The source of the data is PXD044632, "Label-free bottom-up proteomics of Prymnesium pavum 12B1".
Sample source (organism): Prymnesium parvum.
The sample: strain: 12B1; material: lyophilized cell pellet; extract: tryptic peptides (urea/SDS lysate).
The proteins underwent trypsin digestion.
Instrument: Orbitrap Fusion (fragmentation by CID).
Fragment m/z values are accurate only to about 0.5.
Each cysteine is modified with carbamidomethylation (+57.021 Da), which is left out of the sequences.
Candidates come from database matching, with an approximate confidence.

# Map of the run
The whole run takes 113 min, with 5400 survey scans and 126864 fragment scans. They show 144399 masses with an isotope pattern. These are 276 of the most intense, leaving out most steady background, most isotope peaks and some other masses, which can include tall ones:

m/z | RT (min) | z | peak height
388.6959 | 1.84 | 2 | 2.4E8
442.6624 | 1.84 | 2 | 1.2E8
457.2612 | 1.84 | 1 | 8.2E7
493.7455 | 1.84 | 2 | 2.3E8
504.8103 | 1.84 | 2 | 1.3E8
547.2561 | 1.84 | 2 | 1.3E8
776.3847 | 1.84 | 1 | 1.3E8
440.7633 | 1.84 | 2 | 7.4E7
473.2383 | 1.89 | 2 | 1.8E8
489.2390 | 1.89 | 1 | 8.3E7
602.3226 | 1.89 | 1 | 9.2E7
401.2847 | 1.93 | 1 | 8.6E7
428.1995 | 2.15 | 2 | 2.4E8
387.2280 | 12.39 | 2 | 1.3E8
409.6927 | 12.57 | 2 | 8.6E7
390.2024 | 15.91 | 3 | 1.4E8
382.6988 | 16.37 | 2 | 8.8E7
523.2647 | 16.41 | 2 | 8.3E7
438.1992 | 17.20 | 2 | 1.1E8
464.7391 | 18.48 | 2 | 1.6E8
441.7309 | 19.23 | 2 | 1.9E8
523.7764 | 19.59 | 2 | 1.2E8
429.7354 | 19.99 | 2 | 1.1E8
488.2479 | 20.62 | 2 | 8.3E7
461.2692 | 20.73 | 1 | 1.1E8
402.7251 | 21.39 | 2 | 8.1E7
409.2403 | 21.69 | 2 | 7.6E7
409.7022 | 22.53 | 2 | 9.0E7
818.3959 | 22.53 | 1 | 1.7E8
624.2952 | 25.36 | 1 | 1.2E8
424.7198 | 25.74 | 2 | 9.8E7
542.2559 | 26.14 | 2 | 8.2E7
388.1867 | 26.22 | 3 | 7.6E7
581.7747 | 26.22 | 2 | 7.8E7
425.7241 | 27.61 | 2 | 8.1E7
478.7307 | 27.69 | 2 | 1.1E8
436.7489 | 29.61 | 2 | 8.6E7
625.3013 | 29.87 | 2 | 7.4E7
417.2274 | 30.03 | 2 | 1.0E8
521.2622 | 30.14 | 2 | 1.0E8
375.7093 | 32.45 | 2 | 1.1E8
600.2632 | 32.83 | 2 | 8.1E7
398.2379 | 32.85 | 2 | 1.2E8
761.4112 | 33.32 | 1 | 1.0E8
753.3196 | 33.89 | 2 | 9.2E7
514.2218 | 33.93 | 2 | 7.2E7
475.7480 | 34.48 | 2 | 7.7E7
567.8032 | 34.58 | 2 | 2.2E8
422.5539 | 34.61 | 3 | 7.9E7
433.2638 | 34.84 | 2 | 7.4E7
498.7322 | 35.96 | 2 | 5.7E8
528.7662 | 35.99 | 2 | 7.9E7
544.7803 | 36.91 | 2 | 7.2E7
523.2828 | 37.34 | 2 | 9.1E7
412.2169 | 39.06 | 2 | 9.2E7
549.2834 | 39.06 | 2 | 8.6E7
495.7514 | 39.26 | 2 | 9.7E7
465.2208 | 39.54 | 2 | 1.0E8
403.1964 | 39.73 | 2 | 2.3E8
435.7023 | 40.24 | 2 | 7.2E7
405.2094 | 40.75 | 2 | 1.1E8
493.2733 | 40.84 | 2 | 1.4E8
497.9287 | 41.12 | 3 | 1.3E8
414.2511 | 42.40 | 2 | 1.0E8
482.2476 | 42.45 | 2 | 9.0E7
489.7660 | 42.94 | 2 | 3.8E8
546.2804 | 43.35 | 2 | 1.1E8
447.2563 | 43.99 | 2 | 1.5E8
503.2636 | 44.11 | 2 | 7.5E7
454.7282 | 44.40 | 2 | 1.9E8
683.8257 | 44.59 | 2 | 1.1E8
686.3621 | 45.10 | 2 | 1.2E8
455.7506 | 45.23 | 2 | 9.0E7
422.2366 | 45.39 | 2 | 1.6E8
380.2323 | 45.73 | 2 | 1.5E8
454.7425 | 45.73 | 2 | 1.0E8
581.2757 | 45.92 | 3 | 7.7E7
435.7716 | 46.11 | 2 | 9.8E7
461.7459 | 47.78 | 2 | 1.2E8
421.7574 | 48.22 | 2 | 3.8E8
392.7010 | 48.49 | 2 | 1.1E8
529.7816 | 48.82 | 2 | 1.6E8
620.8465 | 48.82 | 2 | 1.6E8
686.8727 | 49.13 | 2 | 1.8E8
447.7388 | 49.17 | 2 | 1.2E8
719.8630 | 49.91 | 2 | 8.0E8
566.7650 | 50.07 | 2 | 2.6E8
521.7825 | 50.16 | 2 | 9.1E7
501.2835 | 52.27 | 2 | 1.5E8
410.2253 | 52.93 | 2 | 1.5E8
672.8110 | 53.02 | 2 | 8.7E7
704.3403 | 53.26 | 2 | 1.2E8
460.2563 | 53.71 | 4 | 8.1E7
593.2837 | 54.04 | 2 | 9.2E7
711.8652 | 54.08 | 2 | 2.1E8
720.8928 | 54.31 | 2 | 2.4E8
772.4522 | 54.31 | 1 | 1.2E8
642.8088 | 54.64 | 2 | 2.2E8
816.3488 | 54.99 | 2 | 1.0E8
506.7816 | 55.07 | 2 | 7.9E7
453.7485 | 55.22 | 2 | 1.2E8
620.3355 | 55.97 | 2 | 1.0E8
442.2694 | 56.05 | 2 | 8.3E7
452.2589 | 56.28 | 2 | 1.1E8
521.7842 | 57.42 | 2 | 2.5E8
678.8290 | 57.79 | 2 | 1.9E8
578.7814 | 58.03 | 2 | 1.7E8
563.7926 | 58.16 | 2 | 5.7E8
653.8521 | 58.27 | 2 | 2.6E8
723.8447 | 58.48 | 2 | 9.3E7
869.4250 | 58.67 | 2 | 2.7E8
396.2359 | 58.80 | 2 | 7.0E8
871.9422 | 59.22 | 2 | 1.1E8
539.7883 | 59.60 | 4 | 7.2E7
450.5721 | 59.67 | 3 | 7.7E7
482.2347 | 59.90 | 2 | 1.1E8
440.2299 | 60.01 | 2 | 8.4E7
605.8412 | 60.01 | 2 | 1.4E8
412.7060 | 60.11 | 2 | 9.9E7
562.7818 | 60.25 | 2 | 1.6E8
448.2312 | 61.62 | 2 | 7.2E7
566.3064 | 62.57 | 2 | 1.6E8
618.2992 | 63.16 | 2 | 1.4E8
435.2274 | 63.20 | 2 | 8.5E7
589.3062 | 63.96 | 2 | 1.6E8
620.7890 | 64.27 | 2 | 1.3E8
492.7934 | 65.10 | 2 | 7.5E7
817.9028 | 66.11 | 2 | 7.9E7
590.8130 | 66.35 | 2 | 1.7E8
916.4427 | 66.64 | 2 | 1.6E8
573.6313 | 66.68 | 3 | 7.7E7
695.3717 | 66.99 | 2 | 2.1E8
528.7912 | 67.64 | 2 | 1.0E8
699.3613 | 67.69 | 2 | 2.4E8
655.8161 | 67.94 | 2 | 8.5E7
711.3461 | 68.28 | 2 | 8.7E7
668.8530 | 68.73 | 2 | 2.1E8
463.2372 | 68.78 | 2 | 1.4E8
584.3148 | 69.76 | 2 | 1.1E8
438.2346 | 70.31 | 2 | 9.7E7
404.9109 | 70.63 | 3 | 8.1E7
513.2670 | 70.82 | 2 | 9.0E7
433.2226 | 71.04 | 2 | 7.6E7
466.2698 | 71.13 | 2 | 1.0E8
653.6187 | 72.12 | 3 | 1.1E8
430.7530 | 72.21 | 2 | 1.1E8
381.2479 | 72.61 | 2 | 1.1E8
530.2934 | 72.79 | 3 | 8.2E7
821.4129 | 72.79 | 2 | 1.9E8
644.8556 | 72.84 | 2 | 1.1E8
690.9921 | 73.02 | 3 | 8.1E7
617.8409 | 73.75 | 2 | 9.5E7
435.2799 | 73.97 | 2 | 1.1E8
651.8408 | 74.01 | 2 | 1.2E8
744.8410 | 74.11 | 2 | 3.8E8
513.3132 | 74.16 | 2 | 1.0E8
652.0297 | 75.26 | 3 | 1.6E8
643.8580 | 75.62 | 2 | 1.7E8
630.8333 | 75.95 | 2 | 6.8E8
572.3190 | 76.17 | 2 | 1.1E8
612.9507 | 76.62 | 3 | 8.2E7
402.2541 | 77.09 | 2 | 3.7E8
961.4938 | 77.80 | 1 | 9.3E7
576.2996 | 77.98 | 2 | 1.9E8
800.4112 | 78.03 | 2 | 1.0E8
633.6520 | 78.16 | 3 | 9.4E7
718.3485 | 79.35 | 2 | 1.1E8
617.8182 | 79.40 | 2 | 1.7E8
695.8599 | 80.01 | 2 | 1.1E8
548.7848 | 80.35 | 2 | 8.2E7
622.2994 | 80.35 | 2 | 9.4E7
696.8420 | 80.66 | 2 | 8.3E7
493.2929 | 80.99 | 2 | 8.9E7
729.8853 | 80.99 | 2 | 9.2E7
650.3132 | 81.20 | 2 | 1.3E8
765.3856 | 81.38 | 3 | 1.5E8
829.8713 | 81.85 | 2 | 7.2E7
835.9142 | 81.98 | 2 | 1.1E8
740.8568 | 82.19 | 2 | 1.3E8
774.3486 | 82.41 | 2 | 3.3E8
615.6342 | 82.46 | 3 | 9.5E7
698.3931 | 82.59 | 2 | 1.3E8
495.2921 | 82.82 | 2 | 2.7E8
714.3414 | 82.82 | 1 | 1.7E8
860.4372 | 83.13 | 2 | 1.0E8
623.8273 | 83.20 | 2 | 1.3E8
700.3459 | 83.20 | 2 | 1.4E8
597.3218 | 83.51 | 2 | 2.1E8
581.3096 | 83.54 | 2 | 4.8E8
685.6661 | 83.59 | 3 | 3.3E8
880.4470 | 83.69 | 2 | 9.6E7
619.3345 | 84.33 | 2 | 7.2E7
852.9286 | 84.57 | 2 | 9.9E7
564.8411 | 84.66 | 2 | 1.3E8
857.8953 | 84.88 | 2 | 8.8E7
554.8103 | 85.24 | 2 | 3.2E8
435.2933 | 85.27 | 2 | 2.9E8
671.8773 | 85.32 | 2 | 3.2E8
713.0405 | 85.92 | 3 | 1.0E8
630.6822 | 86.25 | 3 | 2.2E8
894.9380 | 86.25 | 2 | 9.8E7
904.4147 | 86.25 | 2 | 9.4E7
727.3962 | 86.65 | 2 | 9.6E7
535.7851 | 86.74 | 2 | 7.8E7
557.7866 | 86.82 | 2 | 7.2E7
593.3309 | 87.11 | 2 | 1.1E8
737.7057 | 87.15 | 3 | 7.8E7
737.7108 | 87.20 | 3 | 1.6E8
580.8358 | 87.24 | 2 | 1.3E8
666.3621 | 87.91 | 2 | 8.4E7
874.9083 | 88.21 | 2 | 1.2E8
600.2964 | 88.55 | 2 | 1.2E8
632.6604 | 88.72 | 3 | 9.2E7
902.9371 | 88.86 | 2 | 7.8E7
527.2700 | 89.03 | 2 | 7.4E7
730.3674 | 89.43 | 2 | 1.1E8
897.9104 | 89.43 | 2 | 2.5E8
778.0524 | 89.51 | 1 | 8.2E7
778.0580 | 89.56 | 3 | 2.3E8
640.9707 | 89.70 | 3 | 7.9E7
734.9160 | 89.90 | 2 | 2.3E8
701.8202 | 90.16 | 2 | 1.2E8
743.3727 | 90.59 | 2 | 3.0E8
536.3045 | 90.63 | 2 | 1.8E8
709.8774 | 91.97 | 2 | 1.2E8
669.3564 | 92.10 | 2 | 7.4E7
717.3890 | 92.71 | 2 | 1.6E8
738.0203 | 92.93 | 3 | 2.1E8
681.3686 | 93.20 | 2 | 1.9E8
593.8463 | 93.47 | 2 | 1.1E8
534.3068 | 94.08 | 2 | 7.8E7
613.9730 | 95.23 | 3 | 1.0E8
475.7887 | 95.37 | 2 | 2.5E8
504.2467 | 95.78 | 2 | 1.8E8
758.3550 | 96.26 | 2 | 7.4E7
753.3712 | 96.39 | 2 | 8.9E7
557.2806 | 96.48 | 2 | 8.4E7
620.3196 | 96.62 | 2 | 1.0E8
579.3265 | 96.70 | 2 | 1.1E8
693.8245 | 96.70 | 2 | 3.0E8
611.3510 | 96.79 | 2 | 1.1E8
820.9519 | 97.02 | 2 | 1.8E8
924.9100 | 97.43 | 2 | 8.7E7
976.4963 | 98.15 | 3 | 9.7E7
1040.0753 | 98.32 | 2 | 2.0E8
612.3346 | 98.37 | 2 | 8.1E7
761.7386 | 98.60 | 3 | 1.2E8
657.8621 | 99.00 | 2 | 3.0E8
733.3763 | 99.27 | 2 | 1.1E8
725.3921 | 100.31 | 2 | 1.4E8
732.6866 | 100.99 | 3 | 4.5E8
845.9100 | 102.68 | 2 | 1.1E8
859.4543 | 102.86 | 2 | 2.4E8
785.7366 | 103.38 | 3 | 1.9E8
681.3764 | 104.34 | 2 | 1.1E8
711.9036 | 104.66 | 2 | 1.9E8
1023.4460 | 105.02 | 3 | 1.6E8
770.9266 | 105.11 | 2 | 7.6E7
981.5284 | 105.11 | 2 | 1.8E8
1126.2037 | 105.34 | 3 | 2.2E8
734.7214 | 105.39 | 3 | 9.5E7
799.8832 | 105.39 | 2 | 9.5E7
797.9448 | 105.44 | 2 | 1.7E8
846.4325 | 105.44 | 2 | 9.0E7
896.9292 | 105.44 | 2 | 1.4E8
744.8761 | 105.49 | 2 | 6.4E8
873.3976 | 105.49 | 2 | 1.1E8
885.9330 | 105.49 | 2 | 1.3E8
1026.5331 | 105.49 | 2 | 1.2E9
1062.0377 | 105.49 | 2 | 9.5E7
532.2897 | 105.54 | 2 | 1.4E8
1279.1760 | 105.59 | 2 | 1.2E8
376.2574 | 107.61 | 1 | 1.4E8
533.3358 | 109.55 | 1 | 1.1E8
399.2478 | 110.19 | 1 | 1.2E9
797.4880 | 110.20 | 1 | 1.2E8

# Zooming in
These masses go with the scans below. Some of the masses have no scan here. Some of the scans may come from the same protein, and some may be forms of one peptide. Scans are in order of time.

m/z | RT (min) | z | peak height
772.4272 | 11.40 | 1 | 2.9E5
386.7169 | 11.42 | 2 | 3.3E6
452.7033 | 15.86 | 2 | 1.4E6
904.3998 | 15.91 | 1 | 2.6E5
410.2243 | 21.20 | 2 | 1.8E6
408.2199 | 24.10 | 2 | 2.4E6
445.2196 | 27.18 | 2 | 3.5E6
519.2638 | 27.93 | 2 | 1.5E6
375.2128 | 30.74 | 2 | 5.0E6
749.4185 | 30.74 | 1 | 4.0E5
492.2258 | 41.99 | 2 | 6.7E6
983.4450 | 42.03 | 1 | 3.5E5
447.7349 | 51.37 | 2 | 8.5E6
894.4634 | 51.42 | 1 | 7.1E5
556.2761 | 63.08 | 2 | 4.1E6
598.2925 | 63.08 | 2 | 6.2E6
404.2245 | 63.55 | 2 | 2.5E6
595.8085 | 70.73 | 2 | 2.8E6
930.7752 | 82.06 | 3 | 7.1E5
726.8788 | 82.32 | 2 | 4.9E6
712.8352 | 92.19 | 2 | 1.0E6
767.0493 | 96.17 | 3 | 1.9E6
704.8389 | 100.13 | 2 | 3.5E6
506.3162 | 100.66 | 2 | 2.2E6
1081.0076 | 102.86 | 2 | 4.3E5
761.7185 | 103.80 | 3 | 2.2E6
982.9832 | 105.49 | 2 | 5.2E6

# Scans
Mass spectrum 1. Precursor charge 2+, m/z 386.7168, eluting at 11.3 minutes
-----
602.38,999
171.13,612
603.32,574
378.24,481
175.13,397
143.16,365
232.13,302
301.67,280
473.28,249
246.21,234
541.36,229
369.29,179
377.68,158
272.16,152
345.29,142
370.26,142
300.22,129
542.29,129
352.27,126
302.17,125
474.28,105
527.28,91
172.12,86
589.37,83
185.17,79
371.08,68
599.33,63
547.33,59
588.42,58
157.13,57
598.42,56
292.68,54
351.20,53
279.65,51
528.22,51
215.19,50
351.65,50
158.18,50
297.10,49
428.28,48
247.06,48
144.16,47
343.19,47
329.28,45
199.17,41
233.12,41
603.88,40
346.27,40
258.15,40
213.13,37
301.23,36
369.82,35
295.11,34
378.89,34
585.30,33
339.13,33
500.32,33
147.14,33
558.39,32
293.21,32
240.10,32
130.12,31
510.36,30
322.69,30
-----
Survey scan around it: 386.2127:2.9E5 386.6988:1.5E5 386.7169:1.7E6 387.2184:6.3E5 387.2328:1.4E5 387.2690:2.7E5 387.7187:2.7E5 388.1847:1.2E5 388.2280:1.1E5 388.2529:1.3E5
Peak assignments: [(143.16, "a2"), (157.13, "y1-H2O"), (171.13, "b2"), (175.13, "y1"), (246.21, "y2"), (272.16, "a3"), (300.22, "b3"), (301.67, "y5 2+"), (345.29, "y3"), (377.68, "prec-H2O 2+"), (428.28, "b4"), (473.28, "y4"), (474.28, "y4 isotope"), (510.36, "b5-NH3"), (527.28, "b5"), (585.30, "y5-NH3"), (598.42, "b6"), (602.38, "y5")]
Best match: AVEQVAR (prob. 0.98)
Source protein: Annexin (AB1Y20_001796, A0AB34KEK0)

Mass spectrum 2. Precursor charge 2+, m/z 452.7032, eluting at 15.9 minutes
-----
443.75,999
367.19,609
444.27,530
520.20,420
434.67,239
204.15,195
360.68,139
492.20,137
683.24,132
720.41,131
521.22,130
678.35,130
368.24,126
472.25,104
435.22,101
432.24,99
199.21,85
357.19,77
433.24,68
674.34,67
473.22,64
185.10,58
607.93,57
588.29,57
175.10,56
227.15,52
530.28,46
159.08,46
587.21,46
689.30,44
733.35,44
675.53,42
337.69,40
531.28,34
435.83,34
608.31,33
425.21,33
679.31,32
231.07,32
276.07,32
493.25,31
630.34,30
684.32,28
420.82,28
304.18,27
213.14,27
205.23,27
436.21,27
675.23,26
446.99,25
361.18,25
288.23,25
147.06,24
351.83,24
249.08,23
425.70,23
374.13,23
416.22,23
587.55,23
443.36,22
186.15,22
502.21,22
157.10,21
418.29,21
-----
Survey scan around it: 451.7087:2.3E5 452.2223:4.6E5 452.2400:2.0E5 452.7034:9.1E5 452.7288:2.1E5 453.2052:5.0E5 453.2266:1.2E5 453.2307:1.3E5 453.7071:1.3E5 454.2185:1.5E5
Peak assignments: [(147.06, "y1"), (204.15, "y2"), (213.14, "b2-H2O"), (231.07, "b2"), (357.19, "b4-H2O"), (367.19, "y3"), (368.24, "y3 isotope"), (443.75, "prec-H2O 2+"), (520.20, "b5-H2O"), (521.22, "b5-H2O isotope"), (530.28, "y4"), (587.21, "y5"), (674.34, "y6"), (675.23, "y6 isotope"), (683.24, "b6-H2O"), (684.32, "b6-H2O isotope")]
Best match: ETSGYYGK (prob. 0.95)
Source protein: Annexin (AB1Y20_001796, A0AB34KEK0)

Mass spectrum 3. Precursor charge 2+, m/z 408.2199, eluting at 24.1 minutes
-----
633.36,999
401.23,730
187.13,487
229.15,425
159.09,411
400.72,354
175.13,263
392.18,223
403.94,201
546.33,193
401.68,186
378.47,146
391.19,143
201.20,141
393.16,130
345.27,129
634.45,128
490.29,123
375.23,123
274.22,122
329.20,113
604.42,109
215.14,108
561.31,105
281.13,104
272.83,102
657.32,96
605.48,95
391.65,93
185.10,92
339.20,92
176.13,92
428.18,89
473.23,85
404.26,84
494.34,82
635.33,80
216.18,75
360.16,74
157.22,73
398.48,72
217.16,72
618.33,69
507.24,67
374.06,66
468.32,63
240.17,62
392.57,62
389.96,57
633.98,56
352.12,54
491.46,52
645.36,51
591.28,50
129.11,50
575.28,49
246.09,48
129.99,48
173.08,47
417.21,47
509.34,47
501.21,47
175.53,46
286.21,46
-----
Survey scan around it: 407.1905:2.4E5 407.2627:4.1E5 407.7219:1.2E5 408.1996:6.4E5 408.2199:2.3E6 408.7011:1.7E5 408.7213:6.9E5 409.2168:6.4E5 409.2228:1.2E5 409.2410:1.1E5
Peak assignments: no assignments
Best match: no confident match

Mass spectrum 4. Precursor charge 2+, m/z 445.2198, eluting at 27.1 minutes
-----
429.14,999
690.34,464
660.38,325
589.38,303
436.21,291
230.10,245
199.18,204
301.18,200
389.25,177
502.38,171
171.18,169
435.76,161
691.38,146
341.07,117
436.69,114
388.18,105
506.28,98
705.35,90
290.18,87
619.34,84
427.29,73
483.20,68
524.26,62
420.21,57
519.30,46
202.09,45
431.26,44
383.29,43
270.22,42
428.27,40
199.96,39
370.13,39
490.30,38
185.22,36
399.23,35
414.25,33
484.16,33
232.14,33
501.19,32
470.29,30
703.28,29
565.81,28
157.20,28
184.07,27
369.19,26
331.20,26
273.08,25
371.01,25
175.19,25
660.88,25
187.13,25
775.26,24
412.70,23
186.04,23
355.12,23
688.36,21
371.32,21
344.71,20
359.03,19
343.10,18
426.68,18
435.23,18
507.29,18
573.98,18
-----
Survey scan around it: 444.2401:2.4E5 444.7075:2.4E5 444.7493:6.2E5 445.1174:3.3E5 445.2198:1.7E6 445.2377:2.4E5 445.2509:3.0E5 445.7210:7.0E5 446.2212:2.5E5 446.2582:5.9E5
Peak assignments: [(157.20, "y1-H2O"), (175.19, "y1"), (202.09, "a2"), (230.10, "b2"), (290.18, "y2"), (301.18, "b3"), (370.13, "b4-H2O"), (388.18, "b4"), (389.25, "y3"), (436.21, "prec-H2O 2+"), (483.20, "b5-H2O"), (501.19, "b5"), (502.38, "y4"), (589.38, "y5"), (660.38, "y6")]
Best match: NDASLVDR (prob. 0.99)
Source protein: Annexin (AB1Y20_001796, A0AB34KEK0)

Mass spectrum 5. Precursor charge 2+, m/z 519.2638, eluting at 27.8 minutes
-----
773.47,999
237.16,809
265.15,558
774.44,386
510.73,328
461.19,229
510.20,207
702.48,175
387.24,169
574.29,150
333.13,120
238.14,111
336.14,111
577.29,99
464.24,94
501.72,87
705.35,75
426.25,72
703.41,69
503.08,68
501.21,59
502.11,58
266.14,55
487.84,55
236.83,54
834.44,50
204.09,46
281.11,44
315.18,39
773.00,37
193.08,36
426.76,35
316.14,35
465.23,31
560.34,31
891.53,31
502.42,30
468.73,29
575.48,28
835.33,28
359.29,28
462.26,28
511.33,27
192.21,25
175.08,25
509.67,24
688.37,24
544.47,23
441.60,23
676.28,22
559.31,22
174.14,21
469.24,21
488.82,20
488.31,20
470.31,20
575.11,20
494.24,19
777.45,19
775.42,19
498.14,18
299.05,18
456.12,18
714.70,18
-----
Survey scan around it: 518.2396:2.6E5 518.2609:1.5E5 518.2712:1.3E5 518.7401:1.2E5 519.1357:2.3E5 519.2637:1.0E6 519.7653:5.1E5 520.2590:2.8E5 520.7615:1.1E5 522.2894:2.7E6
Peak assignments: [(204.09, "y2"), (237.16, "a2"), (265.15, "b2"), (315.18, "y3-H2O"), (333.13, "y3"), (336.14, "b3"), (387.24, "y7 2+"), (461.19, "y4"), (462.26, "y4 isotope"), (464.24, "b4"), (465.23, "b4 isotope"), (468.73, "y8 2+"), (510.73, "prec-H2O 2+"), (559.31, "b5-H2O"), (560.34, "b5-NH3"), (574.29, "y5"), (575.11, "y5 isotope"), (577.29, "b5"), (688.37, "b6-NH3"), (702.48, "y6"), (703.41, "y6 isotope"), (705.35, "b6"), (773.47, "y7"), (774.44, "y7 isotope"), (834.44, "b7"), (835.33, "b7 isotope"), (891.53, "b8")]
Best match: TYAQIQEGK (prob. 0.99)
Source protein: Annexin (AB1Y20_001796, A0AB34KEK0)

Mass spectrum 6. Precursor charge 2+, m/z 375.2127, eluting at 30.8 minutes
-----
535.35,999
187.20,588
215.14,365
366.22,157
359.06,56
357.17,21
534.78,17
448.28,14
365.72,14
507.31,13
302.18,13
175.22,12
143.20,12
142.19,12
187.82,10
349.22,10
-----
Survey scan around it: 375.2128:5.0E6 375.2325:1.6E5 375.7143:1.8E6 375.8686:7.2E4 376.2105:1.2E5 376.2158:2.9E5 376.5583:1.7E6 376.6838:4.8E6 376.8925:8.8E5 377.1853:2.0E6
Peak assignments: [(187.20, "a2"), (215.14, "b2"), (349.22, "y3"), (366.22, "prec-H2O 2+"), (535.35, "y5")]
Best match: TISVMAK (prob. 0.95)
Source protein: Adenosylhomocysteinase (AB1Y20_002064, A0AB34J6W0)

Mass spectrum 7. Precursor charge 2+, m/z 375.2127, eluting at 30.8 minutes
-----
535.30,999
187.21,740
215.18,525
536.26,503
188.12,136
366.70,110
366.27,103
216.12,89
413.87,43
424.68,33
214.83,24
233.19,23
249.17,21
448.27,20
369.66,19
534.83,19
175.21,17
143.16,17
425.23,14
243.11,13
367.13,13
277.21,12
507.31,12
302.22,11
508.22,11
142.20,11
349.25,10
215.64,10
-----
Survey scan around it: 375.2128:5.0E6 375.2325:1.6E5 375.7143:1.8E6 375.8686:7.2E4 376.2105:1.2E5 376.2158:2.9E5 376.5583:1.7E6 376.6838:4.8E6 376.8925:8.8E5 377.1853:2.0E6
Peak assignments: [(187.21, "a2"), (215.18, "b2"), (366.27, "prec-H2O 2+"), (535.30, "y5")]
Best match: TISVMAK (prob. 0.85) or anything else (prob. 0.15)
Source protein: Adenosylhomocysteinase (AB1Y20_002064, A0AB34J6W0)

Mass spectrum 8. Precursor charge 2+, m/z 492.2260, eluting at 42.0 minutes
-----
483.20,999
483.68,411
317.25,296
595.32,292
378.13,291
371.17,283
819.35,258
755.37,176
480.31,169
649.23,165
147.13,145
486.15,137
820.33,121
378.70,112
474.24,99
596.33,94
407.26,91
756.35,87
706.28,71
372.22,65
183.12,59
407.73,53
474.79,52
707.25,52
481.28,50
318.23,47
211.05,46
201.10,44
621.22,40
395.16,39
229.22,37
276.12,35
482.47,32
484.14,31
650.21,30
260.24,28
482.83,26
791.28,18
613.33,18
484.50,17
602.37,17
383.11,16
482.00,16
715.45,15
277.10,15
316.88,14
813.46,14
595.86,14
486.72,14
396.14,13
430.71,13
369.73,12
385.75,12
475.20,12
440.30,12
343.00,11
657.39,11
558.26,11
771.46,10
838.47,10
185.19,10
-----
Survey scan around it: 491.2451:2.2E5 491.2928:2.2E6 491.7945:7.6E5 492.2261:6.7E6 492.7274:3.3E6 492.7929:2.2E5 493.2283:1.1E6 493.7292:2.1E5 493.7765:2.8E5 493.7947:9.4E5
Peak assignments: [(147.13, "y1"), (201.10, "a2"), (211.05, "b2-H2O"), (229.22, "b2"), (260.24, "y2"), (317.25, "y3"), (371.17, "b3-H2O"), (372.22, "b3-H2O isotope"), (378.13, "y6 2+"), (480.31, "y4"), (481.28, "y4 isotope"), (483.20, "prec-H2O 2+"), (486.15, "b4-H2O"), (595.32, "y5"), (649.23, "b5-H2O"), (650.21, "b5-H2O isotope"), (706.28, "b6-H2O"), (755.37, "y6"), (756.35, "y6 isotope"), (819.35, "b7-H2O"), (820.33, "b7-H2O isotope")]
Best match: EVCDYGIK (prob. 0.99)
Source protein: Adenosylhomocysteinase (AB1Y20_002064, A0AB34J6W0)

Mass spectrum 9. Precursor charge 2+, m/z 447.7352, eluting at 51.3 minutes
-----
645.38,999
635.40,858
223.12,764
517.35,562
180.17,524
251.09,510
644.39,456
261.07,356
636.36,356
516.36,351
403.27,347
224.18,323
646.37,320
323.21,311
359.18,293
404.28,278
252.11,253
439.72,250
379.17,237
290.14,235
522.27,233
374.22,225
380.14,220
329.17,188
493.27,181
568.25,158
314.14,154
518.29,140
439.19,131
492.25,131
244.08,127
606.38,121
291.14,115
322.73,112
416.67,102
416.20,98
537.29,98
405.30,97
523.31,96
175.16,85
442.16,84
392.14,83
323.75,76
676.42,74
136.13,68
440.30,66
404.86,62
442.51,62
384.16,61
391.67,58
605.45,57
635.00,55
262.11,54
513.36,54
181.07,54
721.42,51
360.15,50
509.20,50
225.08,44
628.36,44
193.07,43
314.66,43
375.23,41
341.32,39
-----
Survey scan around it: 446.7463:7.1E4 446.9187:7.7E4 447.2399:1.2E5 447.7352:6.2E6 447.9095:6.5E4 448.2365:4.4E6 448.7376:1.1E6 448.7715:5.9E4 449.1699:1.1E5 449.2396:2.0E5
Peak assignments: [(136.13, "Imm-Y"), (175.16, "y1"), (223.12, "a2"), (251.09, "b2"), (290.14, "y2"), (322.73, "y5 2+"), (379.17, "b3"), (403.27, "y3"), (492.25, "b4"), (516.36, "y4"), (605.45, "b5"), (644.39, "y5")]
Best match: SYQILDR (prob. 0.99)
Source protein: Adenosylhomocysteinase (AB1Y20_002064, A0AB34J6W0)

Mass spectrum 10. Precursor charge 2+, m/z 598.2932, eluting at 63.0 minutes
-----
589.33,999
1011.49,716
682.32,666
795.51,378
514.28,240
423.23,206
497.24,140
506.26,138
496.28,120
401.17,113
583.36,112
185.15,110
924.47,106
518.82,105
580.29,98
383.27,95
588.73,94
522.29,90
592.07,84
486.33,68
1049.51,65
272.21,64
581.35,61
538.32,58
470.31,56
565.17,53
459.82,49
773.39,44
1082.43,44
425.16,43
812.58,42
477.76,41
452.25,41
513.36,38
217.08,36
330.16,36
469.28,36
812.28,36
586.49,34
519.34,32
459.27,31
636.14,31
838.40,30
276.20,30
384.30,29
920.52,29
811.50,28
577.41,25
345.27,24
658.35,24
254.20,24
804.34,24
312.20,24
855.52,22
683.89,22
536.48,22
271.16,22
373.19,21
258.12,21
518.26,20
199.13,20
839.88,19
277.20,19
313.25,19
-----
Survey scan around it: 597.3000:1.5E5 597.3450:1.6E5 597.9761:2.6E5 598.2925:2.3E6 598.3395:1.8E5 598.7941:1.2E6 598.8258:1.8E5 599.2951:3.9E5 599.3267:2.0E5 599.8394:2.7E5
Peak assignments: [(185.15, "b2"), (254.20, "b3-H2O"), (258.12, "y2-H2O"), (272.21, "b3"), (276.20, "y2"), (373.19, "a4"), (383.27, "b4-H2O"), (384.30, "b4-H2O isotope"), (401.17, "b4"), (423.23, "y3"), (486.33, "a5"), (496.28, "b5-H2O"), (506.26, "y9 2+"), (514.28, "b5"), (538.32, "y4"), (583.36, "b6-H2O"), (589.33, "prec-H2O 2+"), (658.35, "b7"), (682.32, "y6"), (773.39, "b8"), (795.51, "y7"), (920.52, "b9"), (924.47, "y8"), (1011.49, "y9"), (1049.51, "b10"), (1082.43, "y10")]
Best match: LASELSGDFEK (prob. 0.99)
Source protein: Annexin (AB1Y20_001796, A0AB34KEK0)

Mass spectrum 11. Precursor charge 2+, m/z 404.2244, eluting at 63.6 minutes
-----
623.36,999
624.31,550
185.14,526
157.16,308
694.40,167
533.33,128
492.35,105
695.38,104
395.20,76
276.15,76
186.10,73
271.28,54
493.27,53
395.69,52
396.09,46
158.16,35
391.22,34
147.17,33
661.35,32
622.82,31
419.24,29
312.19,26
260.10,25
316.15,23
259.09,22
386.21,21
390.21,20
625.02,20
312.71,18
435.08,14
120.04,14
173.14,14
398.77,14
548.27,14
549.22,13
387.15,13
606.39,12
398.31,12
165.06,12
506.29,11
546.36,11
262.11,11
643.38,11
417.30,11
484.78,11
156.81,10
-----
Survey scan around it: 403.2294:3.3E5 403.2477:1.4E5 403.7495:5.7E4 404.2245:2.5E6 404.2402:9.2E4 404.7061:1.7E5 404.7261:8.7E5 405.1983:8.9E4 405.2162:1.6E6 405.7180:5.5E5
Peak assignments: [(147.17, "y1"), (157.16, "a2"), (185.14, "b2"), (260.10, "y2"), (312.19, "y5 2+"), (316.15, "b3"), (391.22, "y3"), (395.20, "prec-H2O 2+"), (492.35, "y4"), (623.36, "y5"), (661.35, "b6"), (694.40, "y6")]
Best match: LAMTMLK (prob. 0.99)
Source protein: Annexin (AB1Y20_001796, A0AB34KEK0)

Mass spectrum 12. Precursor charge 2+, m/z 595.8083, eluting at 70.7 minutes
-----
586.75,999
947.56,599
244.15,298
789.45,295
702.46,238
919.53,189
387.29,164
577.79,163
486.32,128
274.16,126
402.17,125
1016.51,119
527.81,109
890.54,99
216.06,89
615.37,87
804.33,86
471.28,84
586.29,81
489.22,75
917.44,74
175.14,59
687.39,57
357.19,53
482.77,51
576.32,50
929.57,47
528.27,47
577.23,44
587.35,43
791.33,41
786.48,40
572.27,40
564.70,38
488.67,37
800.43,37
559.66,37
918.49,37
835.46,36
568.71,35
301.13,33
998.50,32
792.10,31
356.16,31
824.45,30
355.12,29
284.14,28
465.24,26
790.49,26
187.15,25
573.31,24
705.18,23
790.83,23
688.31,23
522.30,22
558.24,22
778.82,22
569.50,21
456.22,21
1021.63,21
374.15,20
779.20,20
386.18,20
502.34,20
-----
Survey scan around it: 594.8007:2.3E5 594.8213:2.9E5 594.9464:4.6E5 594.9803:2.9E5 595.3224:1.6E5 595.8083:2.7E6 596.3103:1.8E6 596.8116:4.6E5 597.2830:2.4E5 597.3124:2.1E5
Peak assignments: [(175.14, "y1"), (216.06, "a2"), (244.15, "b2"), (274.16, "y2"), (301.13, "b3"), (374.15, "a4"), (387.29, "y3"), (402.17, "b4"), (471.28, "b5-H2O"), (486.32, "y4"), (489.22, "b5"), (558.24, "b6-H2O"), (576.32, "b6"), (586.75, "prec-H2O 2+"), (615.37, "y5"), (702.46, "y6"), (789.45, "y7"), (790.49, "y7 isotope"), (804.33, "b8"), (890.54, "y8"), (917.44, "b9"), (918.49, "b9 isotope"), (929.57, "y9-H2O"), (947.56, "y9"), (998.50, "b10-H2O"), (1016.51, "b10")]
Best match: GWGTSSEVLVR (prob. 0.99)
Source protein: Annexin (AB1Y20_001796, A0AB34KEK0)

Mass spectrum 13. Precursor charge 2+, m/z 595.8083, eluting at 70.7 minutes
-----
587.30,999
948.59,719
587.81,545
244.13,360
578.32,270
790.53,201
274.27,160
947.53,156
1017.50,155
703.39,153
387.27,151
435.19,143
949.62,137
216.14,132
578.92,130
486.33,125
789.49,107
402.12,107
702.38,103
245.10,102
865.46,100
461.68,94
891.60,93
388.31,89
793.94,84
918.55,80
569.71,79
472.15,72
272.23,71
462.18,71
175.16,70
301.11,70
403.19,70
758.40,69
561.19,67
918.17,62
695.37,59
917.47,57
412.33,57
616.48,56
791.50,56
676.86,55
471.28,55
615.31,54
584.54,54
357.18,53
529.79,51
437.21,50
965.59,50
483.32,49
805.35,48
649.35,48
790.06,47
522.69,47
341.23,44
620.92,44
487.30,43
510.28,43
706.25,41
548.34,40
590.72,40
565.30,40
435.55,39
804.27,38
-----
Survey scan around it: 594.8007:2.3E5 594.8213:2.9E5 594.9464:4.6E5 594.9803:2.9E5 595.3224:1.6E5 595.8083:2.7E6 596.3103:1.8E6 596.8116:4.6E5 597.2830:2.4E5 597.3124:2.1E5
Same precursor as scan 12 and at about the same time. Recurring here: scan 12's y1, y2, y3, y4, y5, y6, y7 and y9.
Peak assignments: [(175.16, "y1"), (216.14, "a2"), (244.13, "b2"), (274.27, "y2"), (301.11, "b3"), (387.27, "y3"), (402.12, "b4"), (471.28, "b5-H2O"), (486.33, "y4"), (487.30, "y4 isotope"), (615.31, "y5"), (702.38, "y6"), (789.49, "y7"), (804.27, "b8"), (917.47, "b9"), (947.53, "y9")]
Best match: GWGTSSEVLVR (prob. 0.99)
Source protein: Annexin (AB1Y20_001796, A0AB34KEK0)

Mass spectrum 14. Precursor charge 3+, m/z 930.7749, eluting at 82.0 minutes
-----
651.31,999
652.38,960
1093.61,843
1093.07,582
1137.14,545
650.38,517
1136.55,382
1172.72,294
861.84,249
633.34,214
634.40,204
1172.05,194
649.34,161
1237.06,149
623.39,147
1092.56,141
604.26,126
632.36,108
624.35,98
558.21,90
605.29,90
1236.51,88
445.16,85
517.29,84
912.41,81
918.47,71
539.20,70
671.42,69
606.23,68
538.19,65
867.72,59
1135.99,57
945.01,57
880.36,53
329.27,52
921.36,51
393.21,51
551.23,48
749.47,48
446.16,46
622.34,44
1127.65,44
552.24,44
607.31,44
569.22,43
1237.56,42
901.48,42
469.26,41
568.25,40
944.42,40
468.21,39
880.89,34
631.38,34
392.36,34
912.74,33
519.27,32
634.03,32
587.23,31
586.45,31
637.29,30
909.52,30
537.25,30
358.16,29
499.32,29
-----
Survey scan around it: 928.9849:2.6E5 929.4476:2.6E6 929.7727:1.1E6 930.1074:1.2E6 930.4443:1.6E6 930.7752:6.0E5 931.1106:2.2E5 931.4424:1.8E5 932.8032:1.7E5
Peak assignments: no assignments
Best match: no confident match

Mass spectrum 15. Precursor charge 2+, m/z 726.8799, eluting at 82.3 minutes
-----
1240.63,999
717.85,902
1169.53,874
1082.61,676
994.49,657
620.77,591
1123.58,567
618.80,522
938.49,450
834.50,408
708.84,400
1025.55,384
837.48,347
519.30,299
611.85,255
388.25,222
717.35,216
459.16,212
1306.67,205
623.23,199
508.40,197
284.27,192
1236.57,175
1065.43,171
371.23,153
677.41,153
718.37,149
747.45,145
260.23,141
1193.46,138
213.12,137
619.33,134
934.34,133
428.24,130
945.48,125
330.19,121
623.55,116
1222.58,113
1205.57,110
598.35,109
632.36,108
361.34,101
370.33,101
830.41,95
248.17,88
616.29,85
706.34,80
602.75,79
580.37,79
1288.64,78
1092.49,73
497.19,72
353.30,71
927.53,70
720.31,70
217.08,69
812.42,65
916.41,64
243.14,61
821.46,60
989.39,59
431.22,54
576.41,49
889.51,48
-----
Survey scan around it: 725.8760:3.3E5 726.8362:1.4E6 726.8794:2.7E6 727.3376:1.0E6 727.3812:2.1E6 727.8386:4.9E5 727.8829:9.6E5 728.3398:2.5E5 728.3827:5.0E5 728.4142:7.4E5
Peak assignments: [(213.12, "b2"), (248.17, "y2"), (284.27, "b3"), (353.30, "b4-H2O"), (361.34, "y3"), (371.23, "b4"), (428.24, "b5"), (497.19, "b6-H2O"), (508.40, "y4"), (576.41, "y11-H2O 2+"), (598.35, "b7-H2O"), (611.85, "y12-H2O 2+"), (616.29, "b7"), (620.77, "y12 2+"), (623.23, "y5"), (677.41, "y13 2+"), (717.85, "prec-H2O 2+"), (812.42, "b9-H2O"), (830.41, "b9"), (837.48, "y7"), (927.53, "b10-H2O"), (938.49, "y8"), (945.48, "b10"), (1025.55, "y9"), (1082.61, "y10"), (1092.49, "b11"), (1169.53, "y11"), (1205.57, "b12"), (1222.58, "y12-H2O"), (1240.63, "y12"), (1288.64, "b13-H2O"), (1306.67, "b13")]
Best match: VLASGSTDVDFLTK (prob. 0.99)
Source protein: Annexin (AB1Y20_001796, A0AB34KEK0)

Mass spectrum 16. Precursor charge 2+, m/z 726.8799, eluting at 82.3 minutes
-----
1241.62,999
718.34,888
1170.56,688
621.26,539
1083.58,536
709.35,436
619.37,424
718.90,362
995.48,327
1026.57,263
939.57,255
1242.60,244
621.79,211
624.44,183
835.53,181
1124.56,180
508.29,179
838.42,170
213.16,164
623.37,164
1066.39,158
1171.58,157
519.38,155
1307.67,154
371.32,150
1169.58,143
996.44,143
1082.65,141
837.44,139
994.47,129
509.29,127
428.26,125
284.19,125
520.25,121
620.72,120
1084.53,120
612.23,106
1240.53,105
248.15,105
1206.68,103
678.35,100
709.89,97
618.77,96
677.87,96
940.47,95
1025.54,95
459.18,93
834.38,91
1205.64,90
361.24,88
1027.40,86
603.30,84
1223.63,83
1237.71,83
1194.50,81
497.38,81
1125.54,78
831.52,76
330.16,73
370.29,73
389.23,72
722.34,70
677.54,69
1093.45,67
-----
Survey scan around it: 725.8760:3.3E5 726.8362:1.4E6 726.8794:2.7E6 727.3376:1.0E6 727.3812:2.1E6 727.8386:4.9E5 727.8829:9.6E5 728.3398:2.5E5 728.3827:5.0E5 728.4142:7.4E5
The same precursor as scan 15 and at about the same time. Shared peaks include that scan's y5, y7, y9, y10, y11, y12, y12 2+ and y13 2+.
Peak assignments: [(213.16, "b2"), (248.15, "y2"), (284.19, "b3"), (361.24, "y3"), (371.32, "b4"), (428.26, "b5"), (497.38, "b6-H2O"), (508.29, "y4"), (621.26, "y12 2+"), (623.37, "y5"), (677.54, "y13 2+"), (718.34, "prec-H2O 2+"), (722.34, "y6"), (837.44, "y7"), (1025.54, "y9"), (1082.65, "y10"), (1169.58, "y11"), (1205.64, "b12"), (1223.63, "y12-NH3"), (1240.53, "y12")]
Best match: VLASGSTDVDFLTK (prob. 0.99)
Source protein: Annexin (AB1Y20_001796, A0AB34KEK0)

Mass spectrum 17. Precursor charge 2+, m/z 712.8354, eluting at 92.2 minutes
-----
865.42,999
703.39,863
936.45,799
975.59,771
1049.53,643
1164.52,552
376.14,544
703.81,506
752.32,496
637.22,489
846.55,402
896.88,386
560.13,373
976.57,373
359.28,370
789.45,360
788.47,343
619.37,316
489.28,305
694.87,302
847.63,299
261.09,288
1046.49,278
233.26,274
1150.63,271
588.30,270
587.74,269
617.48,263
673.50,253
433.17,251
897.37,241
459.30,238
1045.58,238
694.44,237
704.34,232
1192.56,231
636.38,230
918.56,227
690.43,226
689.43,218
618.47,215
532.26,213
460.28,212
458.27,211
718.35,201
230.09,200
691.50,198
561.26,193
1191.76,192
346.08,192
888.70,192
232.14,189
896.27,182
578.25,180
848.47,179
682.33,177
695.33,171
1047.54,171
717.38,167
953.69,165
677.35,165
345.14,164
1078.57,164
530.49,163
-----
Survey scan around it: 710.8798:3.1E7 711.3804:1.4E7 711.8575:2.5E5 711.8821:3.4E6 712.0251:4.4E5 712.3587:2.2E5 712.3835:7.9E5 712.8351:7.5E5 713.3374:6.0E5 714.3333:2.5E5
Peak assignments: [(233.26, "a2"), (261.09, "b2"), (376.14, "y3 or b3"), (433.17, "y4"), (489.28, "b4"), (532.26, "a5"), (560.13, "b5"), (637.22, "y6"), (673.50, "b6"), (703.81, "prec-H2O 2+"), (752.32, "y7"), (788.47, "b7"), (865.42, "y8"), (936.45, "y9"), (1049.53, "y10"), (1164.52, "y11")]
Best match: M(+15.99)LDLALDGFGNDK (prob. 0.99)
Source protein: Annexin (AB1Y20_001796, A0AB34KEK0)

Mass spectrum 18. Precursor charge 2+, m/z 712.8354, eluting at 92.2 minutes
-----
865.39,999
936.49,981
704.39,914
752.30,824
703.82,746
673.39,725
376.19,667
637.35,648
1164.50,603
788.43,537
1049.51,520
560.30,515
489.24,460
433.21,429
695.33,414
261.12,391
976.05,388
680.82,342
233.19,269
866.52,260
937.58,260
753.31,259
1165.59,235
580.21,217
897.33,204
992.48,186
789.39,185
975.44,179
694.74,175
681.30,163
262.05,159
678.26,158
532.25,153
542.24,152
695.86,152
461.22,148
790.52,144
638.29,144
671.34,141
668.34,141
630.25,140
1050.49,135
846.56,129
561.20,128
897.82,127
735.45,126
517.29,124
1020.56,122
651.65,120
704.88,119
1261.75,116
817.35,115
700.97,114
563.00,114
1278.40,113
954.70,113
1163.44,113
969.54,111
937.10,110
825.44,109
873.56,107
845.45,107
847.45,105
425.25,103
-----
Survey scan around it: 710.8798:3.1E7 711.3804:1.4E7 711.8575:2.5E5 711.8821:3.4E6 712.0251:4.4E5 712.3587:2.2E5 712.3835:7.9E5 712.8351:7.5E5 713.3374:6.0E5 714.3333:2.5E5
Same precursor as scan 17 and at about the same time. Recurring here: that scan's b7, y4, y6, y7, y8, y9, y10 and y11.
Peak assignments: [(233.19, "a2"), (261.12, "b2"), (376.19, "y3 or b3"), (433.21, "y4"), (461.22, "a4"), (489.24, "b4"), (532.25, "a5"), (542.24, "b5-H2O"), (560.30, "b5"), (561.20, "b5 isotope"), (580.21, "y5"), (637.35, "y6"), (638.29, "y6 isotope"), (673.39, "b6"), (703.82, "prec-H2O 2+"), (752.30, "y7"), (753.31, "y7 isotope"), (788.43, "b7"), (789.39, "b7 isotope"), (845.45, "b8"), (865.39, "y8"), (866.52, "y8 isotope"), (936.49, "y9"), (992.48, "b9"), (1049.51, "y10"), (1050.49, "y10 isotope"), (1163.44, "b11"), (1164.50, "y11"), (1165.59, "y11 isotope")]
Best match: M(+15.99)LDLALDGFGNDK (prob. 0.99)
Source protein: Annexin (AB1Y20_001796, A0AB34KEK0)

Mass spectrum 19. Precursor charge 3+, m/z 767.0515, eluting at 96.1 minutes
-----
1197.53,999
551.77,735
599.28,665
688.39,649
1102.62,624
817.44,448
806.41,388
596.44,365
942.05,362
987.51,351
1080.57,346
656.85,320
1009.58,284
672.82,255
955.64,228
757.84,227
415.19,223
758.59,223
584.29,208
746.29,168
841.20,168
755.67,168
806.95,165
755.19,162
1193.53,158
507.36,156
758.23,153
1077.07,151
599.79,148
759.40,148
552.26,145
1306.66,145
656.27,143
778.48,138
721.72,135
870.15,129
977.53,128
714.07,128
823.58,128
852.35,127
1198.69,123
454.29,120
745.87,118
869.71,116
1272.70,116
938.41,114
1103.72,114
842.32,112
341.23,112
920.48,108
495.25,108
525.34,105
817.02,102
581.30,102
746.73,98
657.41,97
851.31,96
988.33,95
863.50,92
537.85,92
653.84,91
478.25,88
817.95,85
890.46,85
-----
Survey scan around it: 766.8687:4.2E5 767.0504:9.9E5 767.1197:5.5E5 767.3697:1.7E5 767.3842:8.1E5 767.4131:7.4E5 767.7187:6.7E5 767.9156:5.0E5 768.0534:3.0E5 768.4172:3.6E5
Peak assignments: [(478.25, "b10 2+"), (551.77, "b11 2+"), (596.44, "y5"), (599.28, "y10 2+"), (656.85, "b13 2+"), (672.82, "y11 2+"), (688.39, "b7"), (714.07, "b14 2+"), (757.84, "y13 2+"), (806.41, "y14 2+"), (852.35, "b16 2+"), (955.64, "b10"), (987.51, "y8"), (988.33, "y8 isotope"), (1102.62, "b11"), (1103.72, "b11 isotope"), (1197.53, "y10"), (1198.69, "y10 isotope")]
Best match: GIHAPVLPGIM(+15.99)PINNYGGFCR (prob. 0.90)
Source protein: Adenosylhomocysteinase (AB1Y20_002064, A0AB34J6W0)

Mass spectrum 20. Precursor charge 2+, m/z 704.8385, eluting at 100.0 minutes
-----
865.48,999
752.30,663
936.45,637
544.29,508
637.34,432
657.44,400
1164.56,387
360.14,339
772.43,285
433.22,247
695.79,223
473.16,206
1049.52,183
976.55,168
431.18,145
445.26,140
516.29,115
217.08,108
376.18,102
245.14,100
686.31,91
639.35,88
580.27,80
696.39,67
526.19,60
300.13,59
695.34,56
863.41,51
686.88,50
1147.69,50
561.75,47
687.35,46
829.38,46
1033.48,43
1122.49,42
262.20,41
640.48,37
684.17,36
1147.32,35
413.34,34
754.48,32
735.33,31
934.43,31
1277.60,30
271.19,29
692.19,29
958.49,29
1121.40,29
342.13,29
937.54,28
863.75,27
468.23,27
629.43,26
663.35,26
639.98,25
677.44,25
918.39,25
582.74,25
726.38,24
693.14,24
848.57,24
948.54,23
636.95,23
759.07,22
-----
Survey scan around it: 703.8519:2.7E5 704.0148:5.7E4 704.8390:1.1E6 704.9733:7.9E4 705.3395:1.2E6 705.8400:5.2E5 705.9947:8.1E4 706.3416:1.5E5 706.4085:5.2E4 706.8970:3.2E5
Relative to scan 17, this peptide measures about 15.99 Da lighter. Shared peaks include scan 17's y4, y6, y7, y8, y9, y10 and y11. Shifted by that mass: that scan's b2 to 245.14, b4 to 473.16, b5 to 544.29, b6 to 657.44, b7 to 772.43.
Peak assignments: [(217.08, "a2"), (245.14, "b2"), (262.20, "y2"), (342.13, "b3-H2O"), (360.14, "b3"), (376.18, "y3"), (433.22, "y4"), (445.26, "a4"), (473.16, "b4"), (516.29, "a5"), (526.19, "b5-H2O"), (544.29, "b5"), (580.27, "y5"), (629.43, "a6"), (637.34, "y6"), (639.35, "b6-H2O or y12 2+"), (657.44, "b6"), (695.79, "prec-H2O 2+"), (735.33, "y7-NH3"), (752.30, "y7"), (754.48, "b7-H2O"), (772.43, "b7"), (829.38, "b8"), (865.48, "y8"), (918.39, "y9-H2O"), (936.45, "y9"), (937.54, "y9 isotope"), (948.54, "a9"), (958.49, "b9-H2O"), (976.55, "b9"), (1033.48, "b10"), (1049.52, "y10"), (1147.69, "b11"), (1164.56, "y11"), (1277.60, "y12")]
Best match: MLDLALDGFGNDK (prob. 0.99)
Source protein: Annexin (AB1Y20_001796, A0AB34KEK0)

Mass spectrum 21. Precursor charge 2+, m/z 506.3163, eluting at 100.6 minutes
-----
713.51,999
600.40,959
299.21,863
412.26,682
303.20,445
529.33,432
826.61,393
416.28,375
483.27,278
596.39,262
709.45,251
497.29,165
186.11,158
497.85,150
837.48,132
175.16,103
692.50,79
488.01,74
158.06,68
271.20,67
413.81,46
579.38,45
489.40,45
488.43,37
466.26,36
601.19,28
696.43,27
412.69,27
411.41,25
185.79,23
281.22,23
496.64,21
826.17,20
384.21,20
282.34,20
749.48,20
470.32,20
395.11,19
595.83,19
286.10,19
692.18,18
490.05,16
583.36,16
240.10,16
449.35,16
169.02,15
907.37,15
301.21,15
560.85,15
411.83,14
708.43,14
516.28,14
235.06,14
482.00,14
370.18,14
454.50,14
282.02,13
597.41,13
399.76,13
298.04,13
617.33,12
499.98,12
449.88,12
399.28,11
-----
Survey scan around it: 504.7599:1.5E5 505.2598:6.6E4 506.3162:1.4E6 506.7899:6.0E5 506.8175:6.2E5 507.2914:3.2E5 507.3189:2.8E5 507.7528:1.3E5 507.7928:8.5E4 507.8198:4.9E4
Peak assignments: [(175.16, "y1"), (186.11, "b2"), (271.20, "a3"), (281.22, "b3-H2O"), (299.21, "b3"), (303.20, "y2"), (412.26, "b4"), (413.81, "y7 2+"), (416.28, "y3"), (466.26, "b5-NH3"), (483.27, "b5"), (497.29, "prec-H2O 2+"), (529.33, "y4"), (579.38, "b6-NH3"), (596.39, "b6"), (597.41, "b6 isotope"), (600.40, "y5"), (692.50, "b7-NH3"), (696.43, "y6-NH3"), (709.45, "b7"), (713.51, "y6"), (826.61, "y7"), (837.48, "b8")]
Best match: NALLALLQR (prob. 0.99)
Source protein: Annexin (AB1Y20_001796, A0AB34KEK0)

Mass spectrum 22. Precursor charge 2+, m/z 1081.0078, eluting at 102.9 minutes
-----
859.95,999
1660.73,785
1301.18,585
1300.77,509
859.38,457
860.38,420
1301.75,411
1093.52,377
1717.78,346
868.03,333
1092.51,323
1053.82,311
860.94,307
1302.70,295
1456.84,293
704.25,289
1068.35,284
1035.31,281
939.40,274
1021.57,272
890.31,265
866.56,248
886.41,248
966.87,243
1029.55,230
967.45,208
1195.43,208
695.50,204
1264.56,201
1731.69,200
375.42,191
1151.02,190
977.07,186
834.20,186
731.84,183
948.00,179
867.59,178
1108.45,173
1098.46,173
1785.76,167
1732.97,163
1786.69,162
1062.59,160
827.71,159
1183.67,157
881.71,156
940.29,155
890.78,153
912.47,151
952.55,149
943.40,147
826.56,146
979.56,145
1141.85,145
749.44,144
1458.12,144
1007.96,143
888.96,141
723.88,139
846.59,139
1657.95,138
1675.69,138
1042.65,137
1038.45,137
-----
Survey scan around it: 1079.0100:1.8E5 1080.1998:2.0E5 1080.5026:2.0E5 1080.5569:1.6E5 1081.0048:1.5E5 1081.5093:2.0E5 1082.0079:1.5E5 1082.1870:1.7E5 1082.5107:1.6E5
Peak assignments: [(375.42, "y3"), (704.25, "y6"), (866.56, "y16 2+"), (890.31, "y8"), (1021.57, "y9"), (1068.35, "b10"), (1092.51, "y10"), (1660.73, "y15"), (1731.69, "y16"), (1785.76, "b17"), (1786.69, "b17 isotope")]
Best match: DALEAPNEDIAMSVDDVSIR with an M+1 precursor (prob. 0.45) or anything else (prob. 0.55)
Source protein: Annexin (AB1Y20_001796, A0AB34KEK0), if the peptide is right

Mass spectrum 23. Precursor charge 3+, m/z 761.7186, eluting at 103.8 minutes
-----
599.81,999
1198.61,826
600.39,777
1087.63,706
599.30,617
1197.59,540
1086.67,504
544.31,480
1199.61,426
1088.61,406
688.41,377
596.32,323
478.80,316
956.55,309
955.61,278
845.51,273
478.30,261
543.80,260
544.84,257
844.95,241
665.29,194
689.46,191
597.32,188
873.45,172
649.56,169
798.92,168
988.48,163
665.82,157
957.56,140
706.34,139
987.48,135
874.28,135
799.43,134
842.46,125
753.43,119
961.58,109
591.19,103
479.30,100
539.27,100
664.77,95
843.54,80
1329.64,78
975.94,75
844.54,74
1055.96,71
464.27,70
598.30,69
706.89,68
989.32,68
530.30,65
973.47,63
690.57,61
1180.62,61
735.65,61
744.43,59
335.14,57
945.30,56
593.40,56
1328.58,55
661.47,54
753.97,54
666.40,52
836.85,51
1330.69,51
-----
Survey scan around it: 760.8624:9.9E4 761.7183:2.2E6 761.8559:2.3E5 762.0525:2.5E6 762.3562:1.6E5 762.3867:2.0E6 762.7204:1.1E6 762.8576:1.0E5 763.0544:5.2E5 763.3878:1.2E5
Relative to scan 19, the neutral mass is about 16.00 Da lighter. Shared peaks include that scan's b7, b10, b10 2+, y5, y8, y10 and y10 2+. Moved by the same mass, divided by the ion's charge: scan 19's b11 to 1086.67, b11 2+ to 543.80, b14 2+ to 706.34, y11 2+ to 665.29.
Peak assignments: [(335.14, "y2"), (464.27, "y3-H2O"), (478.30, "b10 2+"), (539.27, "y4"), (543.80, "b11 2+"), (596.32, "y5"), (599.30, "y10 2+"), (665.29, "y11 2+"), (688.41, "b7"), (689.46, "b7 isotope"), (706.34, "b14 2+"), (753.97, "b15-H2O 2+"), (842.46, "b9"), (843.54, "b9 isotope"), (844.95, "b16 2+"), (873.45, "y7"), (955.61, "b10"), (987.48, "y8"), (988.48, "y18 2+"), (1086.67, "b11"), (1180.62, "y10-NH3"), (1197.59, "y10"), (1328.58, "y11")]
Best match: GIHAPVLPGIMPINNYGGFCR (prob. 0.99)
Source protein: Adenosylhomocysteinase (AB1Y20_002064, A0AB34J6W0)

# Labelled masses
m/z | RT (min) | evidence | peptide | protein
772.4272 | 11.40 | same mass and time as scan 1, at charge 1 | AVEQVAR | Annexin (A0AB34KEK0)
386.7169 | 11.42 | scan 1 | AVEQVAR | Annexin (A0AB34KEK0)
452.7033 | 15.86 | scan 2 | ETSGYYGK | Annexin (A0AB34KEK0)
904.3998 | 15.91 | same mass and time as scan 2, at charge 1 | ETSGYYGK | Annexin (A0AB34KEK0)
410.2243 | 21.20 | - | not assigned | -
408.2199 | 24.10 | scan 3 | not assigned | -
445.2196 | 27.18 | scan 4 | NDASLVDR | Annexin (A0AB34KEK0)
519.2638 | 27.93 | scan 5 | TYAQIQEGK | Annexin (A0AB34KEK0)
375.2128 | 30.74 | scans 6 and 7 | TISVMAK | Adenosylhomocysteinase (A0AB34J6W0)
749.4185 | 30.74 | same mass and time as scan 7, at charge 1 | TISVMAK | Adenosylhomocysteinase (A0AB34J6W0)
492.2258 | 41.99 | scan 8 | EVCDYGIK | Adenosylhomocysteinase (A0AB34J6W0)
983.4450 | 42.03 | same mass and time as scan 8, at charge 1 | EVCDYGIK | Adenosylhomocysteinase (A0AB34J6W0)
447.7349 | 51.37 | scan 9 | SYQILDR | Adenosylhomocysteinase (A0AB34J6W0)
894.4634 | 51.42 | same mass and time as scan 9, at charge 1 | SYQILDR | Adenosylhomocysteinase (A0AB34J6W0)
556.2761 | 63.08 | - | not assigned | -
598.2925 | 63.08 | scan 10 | LASELSGDFEK | Annexin (A0AB34KEK0)
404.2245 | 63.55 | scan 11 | LAMTMLK | Annexin (A0AB34KEK0)
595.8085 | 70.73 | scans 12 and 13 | GWGTSSEVLVR | Annexin (A0AB34KEK0)
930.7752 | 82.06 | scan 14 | not assigned | -
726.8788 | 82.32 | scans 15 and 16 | VLASGSTDVDFLTK | Annexin (A0AB34KEK0)
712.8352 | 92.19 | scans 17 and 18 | M(+15.99)LDLALDGFGNDK | Annexin (A0AB34KEK0)
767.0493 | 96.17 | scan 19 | GIHAPVLPGIM(+15.99)PINNYGGFCR | Adenosylhomocysteinase (A0AB34J6W0)
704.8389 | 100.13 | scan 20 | MLDLALDGFGNDK | Annexin (A0AB34KEK0)
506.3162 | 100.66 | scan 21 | NALLALLQR | Annexin (A0AB34KEK0)
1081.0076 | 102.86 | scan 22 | DALEAPNEDIAMSVDDVSIR with an M+1 precursor (only a guess) | Annexin (A0AB34KEK0), if the peptide is right
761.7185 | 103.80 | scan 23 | GIHAPVLPGIMPINNYGGFCR | Adenosylhomocysteinase (A0AB34J6W0)
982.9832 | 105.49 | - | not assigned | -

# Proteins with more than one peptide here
- Scans 1, 2, 4, 5, 10, 11, 12, 13, 15, 16, 17, 18, 20 and 21: 10 peptides of Annexin (AB1Y20_001796, A0AB34KEK0). These scans cover residues 52-65, 141-148, 187-195, 244-250, 332-342, 512-524, 550-575 and 651-659 of its 957 residues. Scan 22 may belong here too.
- Scans 6, 7, 8, 9, 19 and 23: 4 peptides of Adenosylhomocysteinase (AB1Y20_002064, A0AB34J6W0). These scans cover residues 82-88, 135-142, 279-299 and 361-367 of its 882 residues.